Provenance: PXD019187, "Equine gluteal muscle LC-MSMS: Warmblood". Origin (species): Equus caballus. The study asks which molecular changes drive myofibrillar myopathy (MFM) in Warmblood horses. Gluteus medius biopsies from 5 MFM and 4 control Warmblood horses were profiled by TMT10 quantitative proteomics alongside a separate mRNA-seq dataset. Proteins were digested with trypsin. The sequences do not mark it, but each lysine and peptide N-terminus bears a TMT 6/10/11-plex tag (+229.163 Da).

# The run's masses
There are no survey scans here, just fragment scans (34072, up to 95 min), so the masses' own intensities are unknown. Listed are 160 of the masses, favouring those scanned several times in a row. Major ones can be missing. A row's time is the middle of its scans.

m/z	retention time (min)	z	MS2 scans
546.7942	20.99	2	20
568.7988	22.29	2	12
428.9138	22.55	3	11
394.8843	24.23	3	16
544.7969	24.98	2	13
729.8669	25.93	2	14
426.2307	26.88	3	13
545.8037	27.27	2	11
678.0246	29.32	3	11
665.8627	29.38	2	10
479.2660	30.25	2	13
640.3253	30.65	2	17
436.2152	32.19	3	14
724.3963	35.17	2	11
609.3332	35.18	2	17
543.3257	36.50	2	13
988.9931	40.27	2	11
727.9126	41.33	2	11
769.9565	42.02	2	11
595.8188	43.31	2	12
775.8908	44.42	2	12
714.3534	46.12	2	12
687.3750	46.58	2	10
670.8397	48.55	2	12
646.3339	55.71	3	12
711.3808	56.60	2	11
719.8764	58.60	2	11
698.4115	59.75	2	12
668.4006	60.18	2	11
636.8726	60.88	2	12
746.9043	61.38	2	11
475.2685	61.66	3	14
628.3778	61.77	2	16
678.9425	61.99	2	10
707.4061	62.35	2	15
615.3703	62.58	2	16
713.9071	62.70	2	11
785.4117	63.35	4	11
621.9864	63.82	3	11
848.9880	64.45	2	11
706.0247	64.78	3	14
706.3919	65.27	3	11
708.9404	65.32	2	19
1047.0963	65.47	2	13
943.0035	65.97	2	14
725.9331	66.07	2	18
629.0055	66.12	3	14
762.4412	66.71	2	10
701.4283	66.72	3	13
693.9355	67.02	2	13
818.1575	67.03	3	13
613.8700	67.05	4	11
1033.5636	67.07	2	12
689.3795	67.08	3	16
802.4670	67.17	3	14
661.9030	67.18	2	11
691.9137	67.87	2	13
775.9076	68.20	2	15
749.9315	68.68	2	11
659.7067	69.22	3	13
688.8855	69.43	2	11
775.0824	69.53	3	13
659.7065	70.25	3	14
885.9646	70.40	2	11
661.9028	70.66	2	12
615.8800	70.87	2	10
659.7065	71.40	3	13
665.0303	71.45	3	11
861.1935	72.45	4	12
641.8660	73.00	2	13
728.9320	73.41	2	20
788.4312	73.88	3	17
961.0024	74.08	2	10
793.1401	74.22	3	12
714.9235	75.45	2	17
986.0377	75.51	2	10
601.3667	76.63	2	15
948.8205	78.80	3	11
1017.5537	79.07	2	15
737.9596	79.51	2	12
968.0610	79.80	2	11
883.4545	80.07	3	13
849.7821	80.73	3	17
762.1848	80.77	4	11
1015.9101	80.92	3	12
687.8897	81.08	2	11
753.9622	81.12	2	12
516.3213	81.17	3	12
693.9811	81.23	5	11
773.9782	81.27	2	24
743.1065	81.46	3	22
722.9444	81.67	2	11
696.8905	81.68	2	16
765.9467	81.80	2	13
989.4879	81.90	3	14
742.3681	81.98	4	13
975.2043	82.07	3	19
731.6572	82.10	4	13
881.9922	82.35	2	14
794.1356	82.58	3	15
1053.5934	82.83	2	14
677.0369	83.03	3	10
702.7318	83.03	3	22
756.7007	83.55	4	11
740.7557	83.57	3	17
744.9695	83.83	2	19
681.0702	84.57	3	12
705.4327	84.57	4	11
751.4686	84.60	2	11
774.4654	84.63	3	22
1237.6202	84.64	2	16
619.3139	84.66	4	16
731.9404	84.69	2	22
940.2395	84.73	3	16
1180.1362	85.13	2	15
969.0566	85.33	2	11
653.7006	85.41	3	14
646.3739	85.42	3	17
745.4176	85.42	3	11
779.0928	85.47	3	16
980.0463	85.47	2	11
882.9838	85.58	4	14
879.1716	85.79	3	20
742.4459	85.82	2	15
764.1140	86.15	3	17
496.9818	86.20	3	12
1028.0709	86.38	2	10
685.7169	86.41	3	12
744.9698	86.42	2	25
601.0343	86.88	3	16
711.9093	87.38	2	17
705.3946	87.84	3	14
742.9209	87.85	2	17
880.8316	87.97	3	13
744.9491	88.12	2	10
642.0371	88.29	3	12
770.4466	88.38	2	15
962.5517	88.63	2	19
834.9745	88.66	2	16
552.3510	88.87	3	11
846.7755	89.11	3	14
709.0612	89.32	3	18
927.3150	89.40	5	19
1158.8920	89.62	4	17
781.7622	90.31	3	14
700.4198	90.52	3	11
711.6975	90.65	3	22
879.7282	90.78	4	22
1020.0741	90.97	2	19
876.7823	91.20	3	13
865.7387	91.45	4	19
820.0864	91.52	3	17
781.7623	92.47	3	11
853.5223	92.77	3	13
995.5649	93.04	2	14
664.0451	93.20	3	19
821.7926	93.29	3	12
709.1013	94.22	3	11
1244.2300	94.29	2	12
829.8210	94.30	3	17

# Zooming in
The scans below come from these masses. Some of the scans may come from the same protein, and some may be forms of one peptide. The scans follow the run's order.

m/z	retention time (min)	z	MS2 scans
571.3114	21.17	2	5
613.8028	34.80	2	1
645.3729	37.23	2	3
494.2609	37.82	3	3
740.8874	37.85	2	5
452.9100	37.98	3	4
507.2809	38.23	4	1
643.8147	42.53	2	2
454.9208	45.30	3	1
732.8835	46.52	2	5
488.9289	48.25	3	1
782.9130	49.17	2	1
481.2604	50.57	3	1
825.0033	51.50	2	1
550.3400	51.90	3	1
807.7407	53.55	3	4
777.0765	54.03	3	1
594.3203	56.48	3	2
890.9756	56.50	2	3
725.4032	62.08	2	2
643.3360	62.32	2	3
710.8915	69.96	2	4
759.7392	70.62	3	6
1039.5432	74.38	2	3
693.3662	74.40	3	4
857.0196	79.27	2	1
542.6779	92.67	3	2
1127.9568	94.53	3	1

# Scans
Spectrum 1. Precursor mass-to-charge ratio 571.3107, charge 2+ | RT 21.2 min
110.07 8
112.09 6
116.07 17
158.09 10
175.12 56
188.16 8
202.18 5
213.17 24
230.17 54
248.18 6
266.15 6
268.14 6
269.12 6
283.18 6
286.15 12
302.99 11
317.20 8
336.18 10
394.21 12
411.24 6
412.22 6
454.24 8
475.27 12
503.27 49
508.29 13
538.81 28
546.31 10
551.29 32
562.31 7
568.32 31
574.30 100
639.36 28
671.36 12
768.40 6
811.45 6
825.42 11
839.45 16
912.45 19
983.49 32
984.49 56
ID: SGEAPPAQR - almost certain
From: Cytochrome c oxidase assembly factor 3 (A0A9L0TGJ7)
Peaks accounted for:
immonium R-NH3: 112.09
y1-NH3: 158.09
y1: 175.12
whole tag: 230.17
internal APP: 266.15
y2-NH3: 286.15
b1: 317.20
internal PPAQ: 394.21
y4-NH3: 454.24
a3: 475.27
b3: 503.27
a4: 546.31
y5-NH3: 551.29
p-H2O++: 562.31
y5: 568.32
b4: 574.30
y6: 639.36
b5: 671.36
b6: 768.40
a7: 811.45
y8: 825.42
b7: 839.45

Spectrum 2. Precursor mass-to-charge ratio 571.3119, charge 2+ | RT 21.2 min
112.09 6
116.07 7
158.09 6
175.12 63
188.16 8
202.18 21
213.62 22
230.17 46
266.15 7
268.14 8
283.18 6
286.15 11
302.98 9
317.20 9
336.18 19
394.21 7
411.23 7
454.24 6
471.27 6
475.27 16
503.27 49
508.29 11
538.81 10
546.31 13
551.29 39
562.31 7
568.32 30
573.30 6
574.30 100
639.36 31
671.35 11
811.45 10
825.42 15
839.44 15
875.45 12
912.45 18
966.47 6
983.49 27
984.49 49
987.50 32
The same precursor as scan 1 and at about the same time. The peaks in common include that scan's b3, b4, b5, b7, y1, y5, y6 and y8.
ID: SGEAPPAQR - almost certain
From: Cytochrome c oxidase assembly factor 3 (A0A9L0TGJ7)
Peaks accounted for:
immonium R-NH3: 112.09
y1-NH3: 158.09
y1: 175.12
whole tag: 230.17
internal APP: 266.15
y2-NH3: 286.15
b1: 317.20
internal PPAQ: 394.21
y4-NH3: 454.24
y4: 471.27
a3: 475.27
b3: 503.27
a4: 546.31
y5-NH3: 551.29
p-H2O++: 562.31
y5: 568.32
b4: 574.30
y6: 639.36
b5: 671.35
a7: 811.45
y8: 825.42
b7: 839.44

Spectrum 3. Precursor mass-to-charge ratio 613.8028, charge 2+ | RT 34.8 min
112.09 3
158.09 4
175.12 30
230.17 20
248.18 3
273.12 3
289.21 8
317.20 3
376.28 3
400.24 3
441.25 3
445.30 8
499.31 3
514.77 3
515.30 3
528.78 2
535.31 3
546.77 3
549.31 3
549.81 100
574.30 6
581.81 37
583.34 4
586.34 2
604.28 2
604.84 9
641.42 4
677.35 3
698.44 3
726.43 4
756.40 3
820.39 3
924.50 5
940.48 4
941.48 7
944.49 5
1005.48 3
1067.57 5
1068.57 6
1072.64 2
ID: SM[+15.9949]VNLM[+15.9949]DR - highly likely
From: Calpain-1 catalytic subunit (CAPN1, A0A9L0T9Z7)
Peaks accounted for:
immonium R-NH3: 112.09
y1-NH3: 158.09
y1: 175.12
whole tag: 230.17
y2-NH3: 273.12
a1: 289.21
b1: 317.20
b2-CH4SO: 400.24
b3-CH4SO: 499.31
a3: 535.31
p-CH4SO++: 581.81
b4: 677.35
b5-CH4SO: 726.43

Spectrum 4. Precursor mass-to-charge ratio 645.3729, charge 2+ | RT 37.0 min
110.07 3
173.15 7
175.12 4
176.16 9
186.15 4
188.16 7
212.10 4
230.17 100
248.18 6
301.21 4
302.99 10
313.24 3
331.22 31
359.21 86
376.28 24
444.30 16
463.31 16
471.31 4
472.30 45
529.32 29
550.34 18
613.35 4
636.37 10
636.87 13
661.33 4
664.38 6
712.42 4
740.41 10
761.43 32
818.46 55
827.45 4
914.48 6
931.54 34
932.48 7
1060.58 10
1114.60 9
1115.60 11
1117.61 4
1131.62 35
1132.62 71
ID: ELGPNSSK - almost certain
From: Calpain-1 catalytic subunit (CAPN1, A0A9L0T9Z7)
Peaks accounted for:
internal PN: 212.10
whole tag: 230.17
a1: 331.22
b1: 359.21
y1: 376.28
a2: 444.30
y2: 463.31
b2: 472.30
b3: 529.32
y3: 550.34
p-H2O++: 636.37
p-NH3++: 636.87
y4: 664.38
a5: 712.42
b5: 740.41
y5: 761.43
y6: 818.46
b6: 827.45
b7: 914.48
y7: 931.54

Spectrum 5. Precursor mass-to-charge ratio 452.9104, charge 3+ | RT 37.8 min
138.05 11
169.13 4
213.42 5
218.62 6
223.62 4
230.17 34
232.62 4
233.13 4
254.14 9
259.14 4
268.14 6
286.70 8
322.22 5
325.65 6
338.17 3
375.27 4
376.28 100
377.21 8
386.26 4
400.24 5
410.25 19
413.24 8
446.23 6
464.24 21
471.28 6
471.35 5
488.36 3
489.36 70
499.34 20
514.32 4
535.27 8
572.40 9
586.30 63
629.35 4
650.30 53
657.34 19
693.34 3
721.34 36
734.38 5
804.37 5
ID: M[+15.9949]SADAM[+15.9949]LK - almost certain
From: Troponin I, cardiac muscle (SYT8, A0A9L0RPV1)
Peaks accounted for:
whole tag: 230.17
y1: 376.28
b1: 377.21
b2-CH4SO: 400.24
b2-H2O: 446.23
b2: 464.24
b3-CH4SO: 471.28
y2-H2O: 471.35
y2: 489.36
b3: 535.27
y3-CH4SO: 572.40
b4-CH4SO: 586.30
b4: 650.30
b5-CH4SO: 657.34
a5: 693.34
b5: 721.34
b6-CH4SO: 804.37

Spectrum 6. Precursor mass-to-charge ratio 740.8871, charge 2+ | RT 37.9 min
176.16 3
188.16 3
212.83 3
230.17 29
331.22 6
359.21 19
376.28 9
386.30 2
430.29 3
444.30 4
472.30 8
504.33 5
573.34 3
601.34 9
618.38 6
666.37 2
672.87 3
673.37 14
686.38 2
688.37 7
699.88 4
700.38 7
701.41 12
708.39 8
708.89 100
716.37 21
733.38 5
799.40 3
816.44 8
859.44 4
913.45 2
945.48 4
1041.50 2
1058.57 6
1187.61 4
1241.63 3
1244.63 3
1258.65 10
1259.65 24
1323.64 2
ID: ELEDM[+15.9949]NQK - almost certain
From: Troponin I, cardiac muscle (SYT8, A0A9L0RPV1)
Peaks accounted for:
whole tag: 230.17
a1: 331.22
b1: 359.21
y1: 376.28
a2: 444.30
b2: 472.30
y2: 504.33
a3: 573.34
b3: 601.34
y3: 618.38
a4: 688.37
y4-CH4SO: 701.41
p-CH4SO++: 708.89
b4: 716.37
b5-CH4SO: 799.40
y5-CH4SO: 816.44
b6-CH4SO: 913.45
y6-CH4SO: 945.48
b7-CH4SO: 1041.50
y7-CH4SO: 1058.57

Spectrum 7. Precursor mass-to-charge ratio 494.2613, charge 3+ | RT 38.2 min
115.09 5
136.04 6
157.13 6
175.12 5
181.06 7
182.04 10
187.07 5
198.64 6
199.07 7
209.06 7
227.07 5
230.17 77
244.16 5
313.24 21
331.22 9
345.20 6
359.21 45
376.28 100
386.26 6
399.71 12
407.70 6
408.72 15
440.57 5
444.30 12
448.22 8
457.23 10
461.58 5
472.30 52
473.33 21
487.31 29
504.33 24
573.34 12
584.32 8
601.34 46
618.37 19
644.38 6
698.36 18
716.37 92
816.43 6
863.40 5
The same neutral mass as scan 6, in a different charge state and at about the same time. Shared peaks include scan 6's b1, b2, b3, b4, y1, y2 and y3.
ID: ELEDM[+15.9949]NQK - almost certain
From: Troponin I, cardiac muscle (SYT8, A0A9L0RPV1)
Peaks accounted for:
whole tag: 230.17
y2-NH3++: 244.16
a1: 331.22
b1: 359.21
y1: 376.28
a2: 444.30
b2: 472.30
y2-NH3: 487.31
y2: 504.33
a3: 573.34
b3: 601.34
y3: 618.37
b4-H2O: 698.36
b4: 716.37
b5: 863.40

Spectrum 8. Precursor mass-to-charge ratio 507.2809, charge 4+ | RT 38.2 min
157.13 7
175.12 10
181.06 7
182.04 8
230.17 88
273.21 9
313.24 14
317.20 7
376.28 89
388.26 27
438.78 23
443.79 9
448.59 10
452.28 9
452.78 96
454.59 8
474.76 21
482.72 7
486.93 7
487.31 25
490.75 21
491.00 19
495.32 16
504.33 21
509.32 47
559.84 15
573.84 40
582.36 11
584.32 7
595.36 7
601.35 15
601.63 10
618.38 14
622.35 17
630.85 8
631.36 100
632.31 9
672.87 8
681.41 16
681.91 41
Compared with scan 7, this peptide measures about 545.33 Da heavier. Shared peaks include scan 7's y1, y2 and y3.
ID: STKELEDM[+15.9949]NQK - almost certain
From: Troponin I, cardiac muscle (SYT8, A0A9L0RPV1)
Peaks accounted for:
whole tag: 230.17
b1: 317.20
y1: 376.28
b3++: 388.26
b4++: 452.78
y2-NH3: 487.31
y2: 504.33
b5++: 509.32
b6++: 573.84
y3-NH3: 601.35
y3: 618.38
b7-H2O++: 622.35
b7++: 631.36

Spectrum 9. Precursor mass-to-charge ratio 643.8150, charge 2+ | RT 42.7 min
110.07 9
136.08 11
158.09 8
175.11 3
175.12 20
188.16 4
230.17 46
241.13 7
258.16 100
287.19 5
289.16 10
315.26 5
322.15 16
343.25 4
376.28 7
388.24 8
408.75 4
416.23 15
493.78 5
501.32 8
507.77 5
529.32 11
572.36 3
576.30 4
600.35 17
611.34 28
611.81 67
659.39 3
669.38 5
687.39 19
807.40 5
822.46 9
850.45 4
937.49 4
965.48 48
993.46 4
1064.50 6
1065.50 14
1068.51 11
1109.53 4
ID: GELASYDM[+15.9949]R - almost certain
From: Isocitrate dehydrogenase [NAD] subunit, mitochondrial (IDH3B, A0A3Q2IEM5)
Peaks accounted for:
immonium Y: 136.08
y1-NH3: 158.09
y1: 175.12
whole tag: 230.17
y2-CH4SO: 258.16
b1: 287.19
y2: 322.15
a2: 388.24
b2: 416.23
a3: 501.32
b3: 529.32
a4: 572.36
b4: 600.35
p-CH4SO++: 611.81
a5: 659.39
b5-H2O: 669.38
b5: 687.39
y7-CH4SO: 807.40
a6: 822.46
b6: 850.45
a7: 937.49
b7: 965.48

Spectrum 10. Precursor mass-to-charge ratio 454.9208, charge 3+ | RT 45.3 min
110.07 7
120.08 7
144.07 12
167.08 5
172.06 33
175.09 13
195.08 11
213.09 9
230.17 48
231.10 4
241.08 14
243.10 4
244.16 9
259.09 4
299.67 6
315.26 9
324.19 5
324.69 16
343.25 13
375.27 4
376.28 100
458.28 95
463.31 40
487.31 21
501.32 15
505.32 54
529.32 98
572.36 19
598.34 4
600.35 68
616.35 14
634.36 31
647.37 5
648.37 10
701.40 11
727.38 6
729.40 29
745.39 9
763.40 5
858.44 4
ID: IDAAEEEK - almost certain
From: Troponin I, cardiac muscle (SYT8, A0A9L0RPV1)
Peaks accounted for:
whole tag: 230.17
internal EE-CO: 231.10
internal EE-H2O: 241.08
y2-H2O++: 244.16
internal EE: 259.09
a1: 315.26
b1: 343.25
y1: 376.28
b2: 458.28
y2-H2O: 487.31
a3: 501.32
y2: 505.32
b3: 529.32
a4: 572.36
b4: 600.35
y3-H2O: 616.35
y3: 634.36
a5: 701.40
b5: 729.40
y4-H2O: 745.39
y4: 763.40
b6: 858.44

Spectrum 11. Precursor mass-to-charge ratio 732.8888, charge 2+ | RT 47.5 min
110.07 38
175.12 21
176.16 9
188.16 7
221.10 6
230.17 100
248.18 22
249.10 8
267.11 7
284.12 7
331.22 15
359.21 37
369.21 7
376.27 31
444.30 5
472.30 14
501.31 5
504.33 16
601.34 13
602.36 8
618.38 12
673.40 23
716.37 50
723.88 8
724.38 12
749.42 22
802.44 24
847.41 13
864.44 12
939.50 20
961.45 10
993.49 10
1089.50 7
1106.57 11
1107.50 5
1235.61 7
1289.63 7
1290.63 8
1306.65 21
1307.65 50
Against scan 6, this peptide measures about 16.00 Da lighter. The peaks in common include that scan's b1, b2, b3, b4, y1, y2 and y3.
ID: ELEDMNQK - almost certain
From: Troponin I, cardiac muscle (SYT8, A0A9L0RPV1)
Peaks accounted for:
whole tag: 230.17
a1: 331.22
b1: 359.21
y1: 376.27
a2: 444.30
b2: 472.30
y2: 504.33
b3: 601.34
y3: 618.38
b4: 716.37
p-H2O++: 723.88
p-NH3++: 724.38
y4: 749.42
b5: 847.41
y5: 864.44
b6: 961.45
y6: 993.49
b7: 1089.50
y7: 1106.57

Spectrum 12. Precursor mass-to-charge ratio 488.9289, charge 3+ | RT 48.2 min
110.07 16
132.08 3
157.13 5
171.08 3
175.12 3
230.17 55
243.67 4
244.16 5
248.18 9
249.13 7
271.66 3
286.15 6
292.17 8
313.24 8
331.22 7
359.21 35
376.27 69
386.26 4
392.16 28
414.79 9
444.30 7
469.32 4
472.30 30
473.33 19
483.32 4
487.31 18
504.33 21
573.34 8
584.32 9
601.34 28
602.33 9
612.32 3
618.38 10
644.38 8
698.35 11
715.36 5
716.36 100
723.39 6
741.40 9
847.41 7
The same neutral mass as scan 11, at another charge. Recurring here: scan 11's b1, b2, b3, b4, b5, y1, y2 and y3.
ID: ELEDMNQK - almost certain
From: Troponin I, cardiac muscle (SYT8, A0A9L0RPV1)
Peaks accounted for:
whole tag: 230.17
y2-NH3++: 244.16
a1: 331.22
b1: 359.21
y1: 376.27
a2: 444.30
b2: 472.30
y2-NH3: 487.31
y2: 504.33
a3: 573.34
b3: 601.34
y3: 618.38
b4-H2O: 698.35
b4: 716.36
b5: 847.41

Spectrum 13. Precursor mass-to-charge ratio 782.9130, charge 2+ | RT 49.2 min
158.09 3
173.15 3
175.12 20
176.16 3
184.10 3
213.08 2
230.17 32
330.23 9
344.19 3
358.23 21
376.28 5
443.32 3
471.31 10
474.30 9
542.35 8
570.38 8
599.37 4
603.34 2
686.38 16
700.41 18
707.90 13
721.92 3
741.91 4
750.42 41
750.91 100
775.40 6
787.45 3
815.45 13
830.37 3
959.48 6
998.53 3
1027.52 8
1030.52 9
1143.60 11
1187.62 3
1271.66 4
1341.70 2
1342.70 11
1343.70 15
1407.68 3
ID: QLAGTDM[+15.9949]EISVR - almost certain
From: Calpain-1 catalytic subunit (CAPN1, A0A9L0T9Z7)
Peaks accounted for:
y1-NH3: 158.09
y1: 175.12
whole tag: 230.17
a1: 330.23
y3-NH3: 344.19
b1: 358.23
a2: 443.32
b2: 471.31
y4: 474.30
b3: 542.35
b4: 599.37
y5: 603.34
y6-CH4SO: 686.38
p-CH4SO++: 750.91
a6: 787.45
b6: 815.45
y9-CH4SO: 959.48
b8-CH4SO: 1027.52
y10-CH4SO: 1030.52
y11-CH4SO: 1143.60

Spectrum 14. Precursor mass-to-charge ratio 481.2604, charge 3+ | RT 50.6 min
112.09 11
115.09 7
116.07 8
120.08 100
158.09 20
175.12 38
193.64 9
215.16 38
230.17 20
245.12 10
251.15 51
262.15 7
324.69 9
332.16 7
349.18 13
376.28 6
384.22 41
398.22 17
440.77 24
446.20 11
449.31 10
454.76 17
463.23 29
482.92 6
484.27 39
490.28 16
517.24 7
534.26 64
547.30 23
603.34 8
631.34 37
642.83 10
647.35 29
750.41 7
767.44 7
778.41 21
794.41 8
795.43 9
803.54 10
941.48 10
ID: RDFFLANSSR - almost certain
From: Calpain-1 catalytic subunit (CAPN1, A0A9L0T9Z7)
Peaks accounted for:
immonium R-NH3: 112.09
immonium F: 120.08
y1-NH3: 158.09
y1: 175.12
b1++: 193.64
whole tag: 230.17
y2-NH3: 245.12
b2++: 251.15
y2: 262.15
b3++: 324.69
y3-NH3: 332.16
y3: 349.18
b4++: 398.22
y4-NH3: 446.20
b5++: 454.76
y4: 463.23
b2-NH3: 484.27
b6++: 490.28
y5-NH3: 517.24
y5: 534.26
b7++: 547.30
b3-NH3: 631.34
y6: 647.35
a4: 767.44
b4-NH3: 778.41
y7: 794.41
b4: 795.43
y8: 941.48

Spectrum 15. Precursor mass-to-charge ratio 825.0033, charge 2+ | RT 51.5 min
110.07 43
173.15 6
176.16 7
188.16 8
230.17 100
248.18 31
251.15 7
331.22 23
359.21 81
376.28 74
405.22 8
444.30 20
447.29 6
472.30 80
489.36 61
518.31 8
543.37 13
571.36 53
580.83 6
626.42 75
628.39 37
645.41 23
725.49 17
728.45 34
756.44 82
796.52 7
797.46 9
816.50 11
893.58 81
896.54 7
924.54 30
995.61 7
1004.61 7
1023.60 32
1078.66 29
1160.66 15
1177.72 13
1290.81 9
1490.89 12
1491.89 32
ID: ELVGQPAVHLK - almost certain
From: Calpain-1 catalytic subunit (CAPN1, A0A9L0T9Z7)
Peaks accounted for:
immonium H: 110.07
whole tag: 230.17
internal HL: 251.15
a1: 331.22
b1: 359.21
y1: 376.28
internal PAVH: 405.22
a2: 444.30
y6++: 447.29
b2: 472.30
y2: 489.36
internal PAVHL: 518.31
a3: 543.37
b3: 571.36
b9++: 580.83
y3: 626.42
b4: 628.39
y4: 725.49
a5: 728.45
b5: 756.44
y5: 796.52
p-NH3++: 816.50
y6: 893.58
a7: 896.54
b7: 924.54
a8: 995.61
y7-NH3: 1004.61
b8: 1023.60
y8: 1078.66
b9: 1160.66
y9: 1177.72
y10: 1290.81

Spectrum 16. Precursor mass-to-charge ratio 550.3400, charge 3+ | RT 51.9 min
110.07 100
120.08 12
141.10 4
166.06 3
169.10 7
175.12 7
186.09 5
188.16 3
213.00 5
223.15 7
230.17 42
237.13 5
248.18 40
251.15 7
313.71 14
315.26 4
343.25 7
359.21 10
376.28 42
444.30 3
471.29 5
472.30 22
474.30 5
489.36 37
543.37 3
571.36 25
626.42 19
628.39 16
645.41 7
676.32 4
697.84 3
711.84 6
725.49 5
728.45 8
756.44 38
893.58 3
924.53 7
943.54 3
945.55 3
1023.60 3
The same neutral mass as scan 15, at another charge and at about the same time. Recurring here: that scan's b5, b7, b8, y1, y2, y3, y4 and y6.
ID: ELVGQPAVHLK - almost certain
From: Calpain-1 catalytic subunit (CAPN1, A0A9L0T9Z7)
Peaks accounted for:
immonium H: 110.07
internal PA-CO: 141.10
internal PA: 169.10
internal GQ: 186.09
internal HL-CO: 223.15
whole tag: 230.17
internal VH: 237.13
internal HL: 251.15
y3++: 313.71
b1: 359.21
y1: 376.28
a2: 444.30
b2: 472.30
y2: 489.36
a3: 543.37
b3: 571.36
y3: 626.42
b4: 628.39
y4: 725.49
a5: 728.45
b5: 756.44
y6: 893.58
b7: 924.53
b8: 1023.60

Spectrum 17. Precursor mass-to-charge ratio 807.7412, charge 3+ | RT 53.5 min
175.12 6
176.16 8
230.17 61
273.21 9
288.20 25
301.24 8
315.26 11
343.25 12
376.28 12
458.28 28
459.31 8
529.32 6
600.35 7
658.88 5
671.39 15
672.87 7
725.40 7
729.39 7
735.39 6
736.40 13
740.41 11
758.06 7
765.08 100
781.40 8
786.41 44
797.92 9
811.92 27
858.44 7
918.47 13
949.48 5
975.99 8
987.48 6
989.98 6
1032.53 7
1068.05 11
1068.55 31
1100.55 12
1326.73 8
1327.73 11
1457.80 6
Compared with scan 10, the neutral mass is about 1058.46 Da heavier. Recurring here: that scan's b1, b2, b3, b4, b5, b6 and y1.
ID: IDAAEEEKYDM[+15.9949]EM[+15.9949]K - almost certain
From: Troponin I, cardiac muscle (SYT8, A0A9L0RPV1)
Peaks accounted for:
whole tag: 230.17
a1: 315.26
b1: 343.25
y1: 376.28
b2: 458.28
y2-CH4SO: 459.31
b3: 529.32
b4: 600.35
b8++: 672.87
b5: 729.39
y4-CH4SO: 735.39
p-CH4SO+++: 786.41
b10++: 811.92
b6: 858.44
b7: 987.48
b8-H2O: 1326.73
b8-H2O isotope: 1327.73

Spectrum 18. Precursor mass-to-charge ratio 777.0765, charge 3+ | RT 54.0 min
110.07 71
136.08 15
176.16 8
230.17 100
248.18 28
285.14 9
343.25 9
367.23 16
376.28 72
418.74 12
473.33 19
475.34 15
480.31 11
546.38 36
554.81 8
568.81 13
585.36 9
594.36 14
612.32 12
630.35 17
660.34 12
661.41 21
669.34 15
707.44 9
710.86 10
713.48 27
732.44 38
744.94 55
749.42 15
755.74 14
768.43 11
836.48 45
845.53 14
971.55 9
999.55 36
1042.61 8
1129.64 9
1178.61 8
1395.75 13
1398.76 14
ID: HLNLEYHSNM[+15.9949]IADAVK - almost certain
From: Isocitrate dehydrogenase [NAD] subunit, mitochondrial (IDH3B, A0A3Q2IEM5)
Peaks accounted for:
immonium H: 110.07
immonium Y: 136.08
whole tag: 230.17
b1: 367.23
y1: 376.28
b5++: 418.74
y2: 475.34
b2: 480.31
y3: 546.38
b7++: 568.81
b3: 594.36
b8++: 612.32
b9-H2O++: 660.34
y4: 661.41
b9++: 669.34
b4: 707.44
y5: 732.44
b5: 836.48
y6: 845.53
a6: 971.55
b6: 999.55
y8-CH4SO: 1042.61
y9-CH4SO: 1129.64

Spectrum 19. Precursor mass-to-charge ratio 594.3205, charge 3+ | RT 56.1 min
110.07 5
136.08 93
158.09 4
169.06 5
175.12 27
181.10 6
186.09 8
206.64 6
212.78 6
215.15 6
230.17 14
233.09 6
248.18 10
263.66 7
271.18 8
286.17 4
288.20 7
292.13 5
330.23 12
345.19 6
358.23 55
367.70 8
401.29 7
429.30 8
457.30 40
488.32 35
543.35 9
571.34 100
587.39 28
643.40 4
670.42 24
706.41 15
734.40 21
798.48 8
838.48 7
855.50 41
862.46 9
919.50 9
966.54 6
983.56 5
ID: QVNYQGQM[+15.9949]VSLIR - almost certain
From: Calpain-1 catalytic subunit (CAPN1, A0A9L0T9Z7)
Peaks accounted for:
immonium Y: 136.08
y1-NH3: 158.09
y1: 175.12
internal QG: 186.09
whole tag: 230.17
y2-NH3: 271.18
y2: 288.20
internal YQ: 292.13
a1: 330.23
b1: 358.23
y3: 401.29
a2: 429.30
b2: 457.30
y4: 488.32
a3: 543.35
b3: 571.34
y5: 587.39
y6-CH4SO: 670.42
a4: 706.41
b4: 734.40
y7-CH4SO: 798.48
y8-CH4SO: 855.50
b5: 862.46
y9-CH4SO: 983.56

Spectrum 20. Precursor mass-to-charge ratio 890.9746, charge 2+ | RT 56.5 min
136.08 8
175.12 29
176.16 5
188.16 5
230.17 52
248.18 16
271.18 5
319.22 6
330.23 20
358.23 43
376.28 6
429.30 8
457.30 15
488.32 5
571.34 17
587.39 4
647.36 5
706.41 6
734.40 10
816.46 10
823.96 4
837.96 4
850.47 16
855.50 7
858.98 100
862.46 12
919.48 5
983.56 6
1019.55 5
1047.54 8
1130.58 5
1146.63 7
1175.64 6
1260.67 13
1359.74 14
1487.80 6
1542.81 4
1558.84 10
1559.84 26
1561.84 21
The same neutral mass as scan 19, in a different charge state and at about the same time. The peaks in common include scan 19's b1, b2, b3, b4, b5, y1, y4 and y5.
ID: QVNYQGQM[+15.9949]VSLIR - almost certain
From: Calpain-1 catalytic subunit (CAPN1, A0A9L0T9Z7)
Peaks accounted for:
immonium Y: 136.08
y1: 175.12
whole tag: 230.17
y2-NH3: 271.18
a1: 330.23
b1: 358.23
a2: 429.30
b2: 457.30
y4: 488.32
b3: 571.34
y5: 587.39
a4: 706.41
b4: 734.40
y8-CH4SO: 855.50
p-CH4SO++: 858.98
b5: 862.46
b6: 919.48
y9-CH4SO: 983.56
a7: 1019.55
b7: 1047.54
b8-CH4SO: 1130.58
y10-CH4SO: 1146.63
y11-CH4SO: 1260.67
y12-CH4SO: 1359.74

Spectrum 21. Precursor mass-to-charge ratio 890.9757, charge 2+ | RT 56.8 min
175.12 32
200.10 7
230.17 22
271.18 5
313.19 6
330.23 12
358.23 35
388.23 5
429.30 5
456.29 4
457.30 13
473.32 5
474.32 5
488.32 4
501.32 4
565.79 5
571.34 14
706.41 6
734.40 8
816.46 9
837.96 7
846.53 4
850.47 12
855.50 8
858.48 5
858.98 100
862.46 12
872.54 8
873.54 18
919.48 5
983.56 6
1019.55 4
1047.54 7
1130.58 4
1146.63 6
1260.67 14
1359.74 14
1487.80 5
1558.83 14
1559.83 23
The same precursor as scan 20 and at about the same time. Recurring here: scan 20's b2, b3, b4, b5, b6, b7, y1 and y4.
ID: QVNYQGQM[+15.9949]VSLIR - almost certain
From: Calpain-1 catalytic subunit (CAPN1, A0A9L0T9Z7)
Peaks accounted for:
y1: 175.12
whole tag: 230.17
y2-NH3: 271.18
a1: 330.23
b1: 358.23
a2: 429.30
b2: 457.30
y4: 488.32
b3: 571.34
a4: 706.41
b4: 734.40
y8-CH4SO: 855.50
p-CH4SO++: 858.98
b5: 862.46
b6: 919.48
y9-CH4SO: 983.56
a7: 1019.55
b7: 1047.54
b8-CH4SO: 1130.58
y10-CH4SO: 1146.63
y11-CH4SO: 1260.67
y12-CH4SO: 1359.74

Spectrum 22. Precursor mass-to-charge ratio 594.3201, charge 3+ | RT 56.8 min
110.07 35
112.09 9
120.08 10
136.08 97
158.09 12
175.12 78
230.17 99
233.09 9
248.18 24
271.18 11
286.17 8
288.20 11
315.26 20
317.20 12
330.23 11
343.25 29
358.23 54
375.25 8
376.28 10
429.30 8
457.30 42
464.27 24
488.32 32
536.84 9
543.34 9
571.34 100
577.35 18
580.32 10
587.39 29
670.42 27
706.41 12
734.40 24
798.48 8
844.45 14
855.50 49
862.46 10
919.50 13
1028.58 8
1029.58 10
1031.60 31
The same precursor as scan 19. Recurring here: that scan's b2, b3, b4, b5, y1, y2, y4 and y5.
ID: QVNYQGQM[+15.9949]VSLIR - almost certain
From: Calpain-1 catalytic subunit (CAPN1, A0A9L0T9Z7)
Peaks accounted for:
immonium R-NH3: 112.09
immonium Y: 136.08
y1-NH3: 158.09
y1: 175.12
whole tag: 230.17
y2-NH3: 271.18
y2: 288.20
a1: 330.23
b1: 358.23
a2: 429.30
b2: 457.30
y4: 488.32
a3: 543.34
b3: 571.34
y5: 587.39
y6-CH4SO: 670.42
a4: 706.41
b4: 734.40
y7-CH4SO: 798.48
b5-H2O: 844.45
y8-CH4SO: 855.50
b5: 862.46

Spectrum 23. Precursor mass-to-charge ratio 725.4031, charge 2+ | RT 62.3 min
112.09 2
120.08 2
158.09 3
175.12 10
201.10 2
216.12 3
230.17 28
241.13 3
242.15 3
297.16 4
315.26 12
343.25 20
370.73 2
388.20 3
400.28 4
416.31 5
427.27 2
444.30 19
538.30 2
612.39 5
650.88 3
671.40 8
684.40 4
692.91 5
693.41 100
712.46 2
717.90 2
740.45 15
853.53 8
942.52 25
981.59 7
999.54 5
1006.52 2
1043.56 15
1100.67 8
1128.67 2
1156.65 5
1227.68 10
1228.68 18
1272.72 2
ID: LTPAQLQFM[+15.9949]R - almost certain
From: Cytochrome c oxidase assembly factor 3 (A0A9L0TGJ7)
Peaks accounted for:
immonium R-NH3: 112.09
immonium F: 120.08
y1-NH3: 158.09
y1: 175.12
whole tag: 230.17
internal PAQ: 297.16
a1: 315.26
b1: 343.25
a2: 416.31
b2: 444.30
internal PAQLQ: 538.30
b4: 612.39
p-CH4SO++: 693.41
a5: 712.46
b5: 740.45
b6: 853.53
y8-CH4SO: 942.52
b7: 981.59
y8: 1006.52
y9-CH4SO: 1043.56
a8: 1100.67
b8: 1128.67

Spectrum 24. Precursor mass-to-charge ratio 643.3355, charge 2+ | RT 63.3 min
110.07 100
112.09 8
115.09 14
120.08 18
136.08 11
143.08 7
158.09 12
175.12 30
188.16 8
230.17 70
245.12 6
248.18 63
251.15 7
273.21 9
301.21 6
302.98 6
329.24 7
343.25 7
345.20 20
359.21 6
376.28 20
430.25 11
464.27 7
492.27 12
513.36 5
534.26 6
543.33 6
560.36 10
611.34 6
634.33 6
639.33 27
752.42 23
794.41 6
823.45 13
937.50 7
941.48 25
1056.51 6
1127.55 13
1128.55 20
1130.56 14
Against scan 14, this peptide measures about 156.10 Da lighter. Shared peaks include that scan's y1, y5, y7 and y8. Shifted by that mass: that scan's b4 to 639.33 (b3 here).
ID: DFFLANSSR - almost certain
From: Calpain-1 catalytic subunit (CAPN1, A0A9L0T9Z7)
Peaks accounted for:
immonium R-NH3: 112.09
immonium F: 120.08
y1-NH3: 158.09
y1: 175.12
whole tag: 230.17
y2-NH3: 245.12
b1: 345.20
a2: 464.27
b2: 492.27
y5: 534.26
a3: 611.34
p-H2O++: 634.33
b3: 639.33
b4: 752.42
y7: 794.41
b5: 823.45
b6: 937.50
y8: 941.48

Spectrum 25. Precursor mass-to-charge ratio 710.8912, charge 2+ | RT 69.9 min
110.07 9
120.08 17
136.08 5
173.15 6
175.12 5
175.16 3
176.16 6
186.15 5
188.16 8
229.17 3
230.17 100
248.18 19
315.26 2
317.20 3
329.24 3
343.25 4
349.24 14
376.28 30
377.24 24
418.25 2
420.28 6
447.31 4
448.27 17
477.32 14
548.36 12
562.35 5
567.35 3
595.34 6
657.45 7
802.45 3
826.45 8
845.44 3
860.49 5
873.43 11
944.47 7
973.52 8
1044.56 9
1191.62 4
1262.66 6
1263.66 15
ID: FAFDYATK - almost certain
From: Isocitrate dehydrogenase [NAD] subunit, mitochondrial (IDH3B, A0A3Q2IEM5)
Peaks accounted for:
immonium F: 120.08
immonium Y: 136.08
whole tag: 230.17
a1: 349.24
y1: 376.28
b1: 377.24
a2: 420.28
b2: 448.27
y2: 477.32
y3: 548.36
a3: 567.35
b3: 595.34
y5: 826.45
a5: 845.44
b5: 873.43
b6: 944.47
y6: 973.52
y7: 1044.56

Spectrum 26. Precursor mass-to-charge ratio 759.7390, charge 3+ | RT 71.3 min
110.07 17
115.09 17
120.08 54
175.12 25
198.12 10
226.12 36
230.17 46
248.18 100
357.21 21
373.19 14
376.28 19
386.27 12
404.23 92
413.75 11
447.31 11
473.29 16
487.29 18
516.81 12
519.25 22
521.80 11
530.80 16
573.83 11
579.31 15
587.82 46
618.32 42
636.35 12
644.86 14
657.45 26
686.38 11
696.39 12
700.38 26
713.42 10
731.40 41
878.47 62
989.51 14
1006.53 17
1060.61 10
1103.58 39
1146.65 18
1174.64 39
ID: RPTELFSNPQFIVDGATR - almost certain
From: Calpain-1 catalytic subunit (CAPN1, A0A9L0T9Z7)
Peaks accounted for:
immonium F: 120.08
y1: 175.12
internal PQ-CO: 198.12
internal PQ: 226.12
whole tag: 230.17
b4++: 357.21
internal PQF: 373.19
b1: 386.27
y4: 404.23
b5++: 413.75
b6++: 487.29
y5: 519.25
b7-H2O++: 521.80
b7++: 530.80
b8-NH3++: 579.31
b8++: 587.82
y6: 618.32
b9++: 636.35
b4-NH3: 696.39
b10++: 700.38
b4: 713.42
y7: 731.40
y8: 878.47
y9-NH3: 989.51
y9: 1006.53
b7: 1060.61
y10: 1103.58
a8: 1146.65
b8: 1174.64

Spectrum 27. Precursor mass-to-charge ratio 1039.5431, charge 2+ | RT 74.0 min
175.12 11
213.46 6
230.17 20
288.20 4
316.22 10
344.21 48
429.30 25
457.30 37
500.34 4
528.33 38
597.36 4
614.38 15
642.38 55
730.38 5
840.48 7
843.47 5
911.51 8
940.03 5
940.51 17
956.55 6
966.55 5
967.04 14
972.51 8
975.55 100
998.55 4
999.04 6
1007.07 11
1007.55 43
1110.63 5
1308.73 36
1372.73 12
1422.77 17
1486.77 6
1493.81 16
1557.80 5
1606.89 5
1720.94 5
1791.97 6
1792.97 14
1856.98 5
ID: NIANPTAM[+15.9949]LLSASNM[+15.9949]LR - almost certain
From: Isocitrate dehydrogenase [NAD] subunit, mitochondrial (IDH3B, A0A3Q2IEM5)
Peaks accounted for:
y1: 175.12
whole tag: 230.17
y2: 288.20
a1: 316.22
b1: 344.21
a2: 429.30
b2: 457.30
a3: 500.34
b3: 528.33
a4: 614.38
b4: 642.38
y7-CH4SO: 730.38
b6: 840.48
y8-CH4SO: 843.47
b7: 911.51
y9-CH4SO: 956.55
p-CH4SO++: 1007.55
y13-CH4SO: 1372.73
y14-CH4SO: 1486.77
y15-CH4SO: 1557.80

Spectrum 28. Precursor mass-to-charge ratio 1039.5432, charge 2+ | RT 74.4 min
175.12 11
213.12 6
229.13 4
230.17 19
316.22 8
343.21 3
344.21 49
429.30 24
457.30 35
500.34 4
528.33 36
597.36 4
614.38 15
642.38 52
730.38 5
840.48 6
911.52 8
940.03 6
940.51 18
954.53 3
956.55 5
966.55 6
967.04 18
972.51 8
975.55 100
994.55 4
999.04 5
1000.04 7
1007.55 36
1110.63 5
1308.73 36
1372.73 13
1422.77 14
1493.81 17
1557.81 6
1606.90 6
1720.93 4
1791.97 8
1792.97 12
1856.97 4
The same precursor as scan 27 and at about the same time. The peaks in common include scan 27's b1, b2, b3, b4, b6, b7 and y1.
ID: NIANPTAM[+15.9949]LLSASNM[+15.9949]LR - highly likely
From: Isocitrate dehydrogenase [NAD] subunit, mitochondrial (IDH3B, A0A3Q2IEM5)
Peaks accounted for:
y1: 175.12
whole tag: 230.17
a1: 316.22
b1: 344.21
a2: 429.30
b2: 457.30
a3: 500.34
b3: 528.33
a4: 614.38
b4: 642.38
y7-CH4SO: 730.38
b6: 840.48
b7: 911.52
y9-CH4SO: 956.55
b8-CH4SO: 994.55
p-CH4SO++: 1007.55
y13-CH4SO: 1372.73
y15-CH4SO: 1557.81

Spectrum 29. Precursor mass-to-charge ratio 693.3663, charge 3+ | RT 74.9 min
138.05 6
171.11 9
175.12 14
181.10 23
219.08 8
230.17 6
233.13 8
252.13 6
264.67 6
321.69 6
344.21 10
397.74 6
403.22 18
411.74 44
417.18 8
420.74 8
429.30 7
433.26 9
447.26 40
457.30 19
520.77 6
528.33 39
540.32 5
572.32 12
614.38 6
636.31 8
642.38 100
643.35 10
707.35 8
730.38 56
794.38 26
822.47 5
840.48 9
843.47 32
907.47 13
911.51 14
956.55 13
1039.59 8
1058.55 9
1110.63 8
Same neutral mass as scan 28, at another charge. The peaks in common include that scan's b1, b2, b3, b4, b6, b7 and y1.
ID: NIANPTAM[+15.9949]LLSASNM[+15.9949]LR - almost certain
From: Isocitrate dehydrogenase [NAD] subunit, mitochondrial (IDH3B, A0A3Q2IEM5)
Peaks accounted for:
y1: 175.12
internal AM[+15.9949]: 219.08
whole tag: 230.17
b1: 344.21
internal PTAM[+15.9949]: 417.18
a2: 429.30
b2: 457.30
b3: 528.33
y5-CH4SO: 572.32
a4: 614.38
y5: 636.31
b4: 642.38
y6-CH4SO: 643.35
y6: 707.35
y7-CH4SO: 730.38
y7: 794.38
b6-H2O: 822.47
b6: 840.48
y8-CH4SO: 843.47
y8: 907.47
b7: 911.51
y9-CH4SO: 956.55
b8: 1058.55

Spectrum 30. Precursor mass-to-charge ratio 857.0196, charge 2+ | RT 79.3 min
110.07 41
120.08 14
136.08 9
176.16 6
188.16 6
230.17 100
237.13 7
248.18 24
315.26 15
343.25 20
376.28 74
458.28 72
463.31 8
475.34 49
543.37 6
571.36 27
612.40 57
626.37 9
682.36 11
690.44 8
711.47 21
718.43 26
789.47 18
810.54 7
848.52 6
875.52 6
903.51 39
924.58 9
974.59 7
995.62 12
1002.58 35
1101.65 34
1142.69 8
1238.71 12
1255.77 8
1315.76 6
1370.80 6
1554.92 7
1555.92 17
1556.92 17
ID: LDLFANVVHVK - almost certain
From: Isocitrate dehydrogenase [NAD] subunit, mitochondrial (IDH3B, A0A3Q2IEM5)
Peaks accounted for:
immonium H: 110.07
immonium F: 120.08
whole tag: 230.17
internal VH: 237.13
a1: 315.26
b1: 343.25
y1: 376.28
b2: 458.28
y2: 475.34
a3: 543.37
b3: 571.36
y3: 612.40
a4: 690.44
y4: 711.47
b4: 718.43
b5: 789.47
y5: 810.54
p-NH3++: 848.52
a6: 875.52
b6: 903.51
y6: 924.58
a7: 974.59
y7: 995.62
b7: 1002.58
b8: 1101.65
y8: 1142.69
b9: 1238.71
y9: 1255.77
y10: 1370.80

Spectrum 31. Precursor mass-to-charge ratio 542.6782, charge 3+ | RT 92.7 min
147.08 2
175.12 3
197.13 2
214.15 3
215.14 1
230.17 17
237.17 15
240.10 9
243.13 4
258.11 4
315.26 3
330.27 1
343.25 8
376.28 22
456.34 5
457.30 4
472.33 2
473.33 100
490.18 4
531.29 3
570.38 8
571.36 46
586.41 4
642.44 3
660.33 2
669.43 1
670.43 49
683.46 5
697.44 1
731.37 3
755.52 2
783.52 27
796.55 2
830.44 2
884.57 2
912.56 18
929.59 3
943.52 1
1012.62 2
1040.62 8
ID: ILDVLEQIPK - almost certain
From: NADH dehydrogenase [ubiquinone] 1 alpha subcomplex subunit 5 (K9KEN6)
Peaks accounted for:
internal LE-CO: 215.14
whole tag: 230.17
y2++: 237.17
internal EQ-H2O: 240.10
internal LE: 243.13
internal EQ: 258.11
a1: 315.26
b1: 343.25
y1: 376.28
b2: 456.34
y2: 473.33
b3: 571.36
y3: 586.41
a4: 642.44
b4: 670.43
y4-NH3: 697.44
a5: 755.52
b5: 783.52
a6: 884.57
b6: 912.56
a7: 1012.62
b7: 1040.62

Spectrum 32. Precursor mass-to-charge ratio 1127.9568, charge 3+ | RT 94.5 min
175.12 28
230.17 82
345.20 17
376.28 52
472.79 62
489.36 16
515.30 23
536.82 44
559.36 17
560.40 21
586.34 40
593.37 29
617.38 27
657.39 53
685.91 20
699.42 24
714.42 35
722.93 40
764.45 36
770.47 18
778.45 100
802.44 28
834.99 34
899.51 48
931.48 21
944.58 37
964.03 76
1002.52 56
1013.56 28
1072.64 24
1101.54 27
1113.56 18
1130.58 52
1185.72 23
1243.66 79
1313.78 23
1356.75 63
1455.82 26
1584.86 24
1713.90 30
ID: KLEDQLQGGQIEEVILQAENELSLAR - almost certain
From: NADH dehydrogenase [ubiquinone] 1 alpha subcomplex subunit 5 (K9KEN6)
Peaks accounted for:
y1: 175.12
whole tag: 230.17
b4++: 472.79
b5++: 536.82
y5: 559.36
b6++: 593.37
b7++: 657.39
b8++: 685.91
b9++: 714.42
b10++: 778.45
y7: 802.44
b11++: 834.99
b12++: 899.51
y8: 931.48
b4: 944.58
b13++: 964.03
y9: 1002.52
b14++: 1013.56
b5: 1072.64
y10-NH3: 1113.56
y10: 1130.58
b6: 1185.72
y11: 1243.66
b7: 1313.78
y12: 1356.75
y13: 1455.82
y14: 1584.86
y15: 1713.90

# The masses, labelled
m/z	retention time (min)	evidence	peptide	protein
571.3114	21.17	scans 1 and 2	SGEAPPAQR	Cytochrome c oxidase assembly factor 3 (A0A9L0TGJ7)
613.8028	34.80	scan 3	SM[+15.9949]VNLM[+15.9949]DR	CAPN1
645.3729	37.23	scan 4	ELGPNSSK	CAPN1
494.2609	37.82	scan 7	ELEDM[+15.9949]NQK	SYT8
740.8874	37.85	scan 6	ELEDM[+15.9949]NQK	SYT8
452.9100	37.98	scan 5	M[+15.9949]SADAM[+15.9949]LK	SYT8
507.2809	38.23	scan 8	STKELEDM[+15.9949]NQK	SYT8
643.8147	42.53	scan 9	GELASYDM[+15.9949]R	IDH3B
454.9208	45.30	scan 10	IDAAEEEK	SYT8
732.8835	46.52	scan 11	ELEDMNQK	SYT8
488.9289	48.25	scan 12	ELEDMNQK	SYT8
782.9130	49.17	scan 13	QLAGTDM[+15.9949]EISVR	CAPN1
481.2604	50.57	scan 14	RDFFLANSSR	CAPN1
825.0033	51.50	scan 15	ELVGQPAVHLK	CAPN1
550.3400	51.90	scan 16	ELVGQPAVHLK	CAPN1
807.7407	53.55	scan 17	IDAAEEEKYDM[+15.9949]EM[+15.9949]K	SYT8
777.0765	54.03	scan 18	HLNLEYHSNM[+15.9949]IADAVK	IDH3B
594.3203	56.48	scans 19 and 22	QVNYQGQM[+15.9949]VSLIR	CAPN1
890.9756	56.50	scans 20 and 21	QVNYQGQM[+15.9949]VSLIR	CAPN1
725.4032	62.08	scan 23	LTPAQLQFM[+15.9949]R	Cytochrome c oxidase assembly factor 3 (A0A9L0TGJ7)
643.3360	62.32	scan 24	DFFLANSSR	CAPN1
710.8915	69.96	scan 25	FAFDYATK	IDH3B
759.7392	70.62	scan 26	RPTELFSNPQFIVDGATR	CAPN1
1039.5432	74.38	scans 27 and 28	NIANPTAM[+15.9949]LLSASNM[+15.9949]LR	IDH3B
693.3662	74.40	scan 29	NIANPTAM[+15.9949]LLSASNM[+15.9949]LR	IDH3B
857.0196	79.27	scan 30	LDLFANVVHVK	IDH3B
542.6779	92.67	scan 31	ILDVLEQIPK	NADH dehydrogenase [ubiquinone] 1 alpha subcomplex subunit 5 (K9KEN6)
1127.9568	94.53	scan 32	KLEDQLQGGQIEEVILQAENELSLAR	NADH dehydrogenase [ubiquinone] 1 alpha subcomplex subunit 5 (K9KEN6)

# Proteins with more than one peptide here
- Scans 1, 2 and 23: 2 peptides of Cytochrome c oxidase assembly factor 3 (A0A9L0TGJ7). These scans cover residues 148-156 and 164-173 of its 240 residues.
- Scans 3, 4, 13, 14, 15, 16, 19, 20, 21, 22, 24 and 26: 8 peptides of Calpain-1 catalytic subunit (CAPN1, A0A9L0T9Z7). These scans cover residues 86-93, 101-118, 295-307, 466-486, 568-579 and 607-614 of its 729 residues.
- Scans 5, 6, 7, 8, 10, 11, 12 and 17: 5 peptides of Troponin I, cardiac muscle (SYT8, A0A9L0RPV1). These scans cover residues 367-380, 384-394 and 412-419 of its 477 residues.
- Scans 9, 18, 25, 27, 28, 29 and 30: 5 peptides of Isocitrate dehydrogenase [NAD] subunit, mitochondrial (IDH3B, A0A3Q2IEM5). These scans cover residues 123-131, 136-146, 200-207 and 318-350 of its 524 residues.
- Scans 31 and 32: 2 peptides of NADH dehydrogenase [ubiquinone] 1 alpha subcomplex subunit 5 (K9KEN6). These scans cover residues 31-40 and 67-92 of its 116 residues.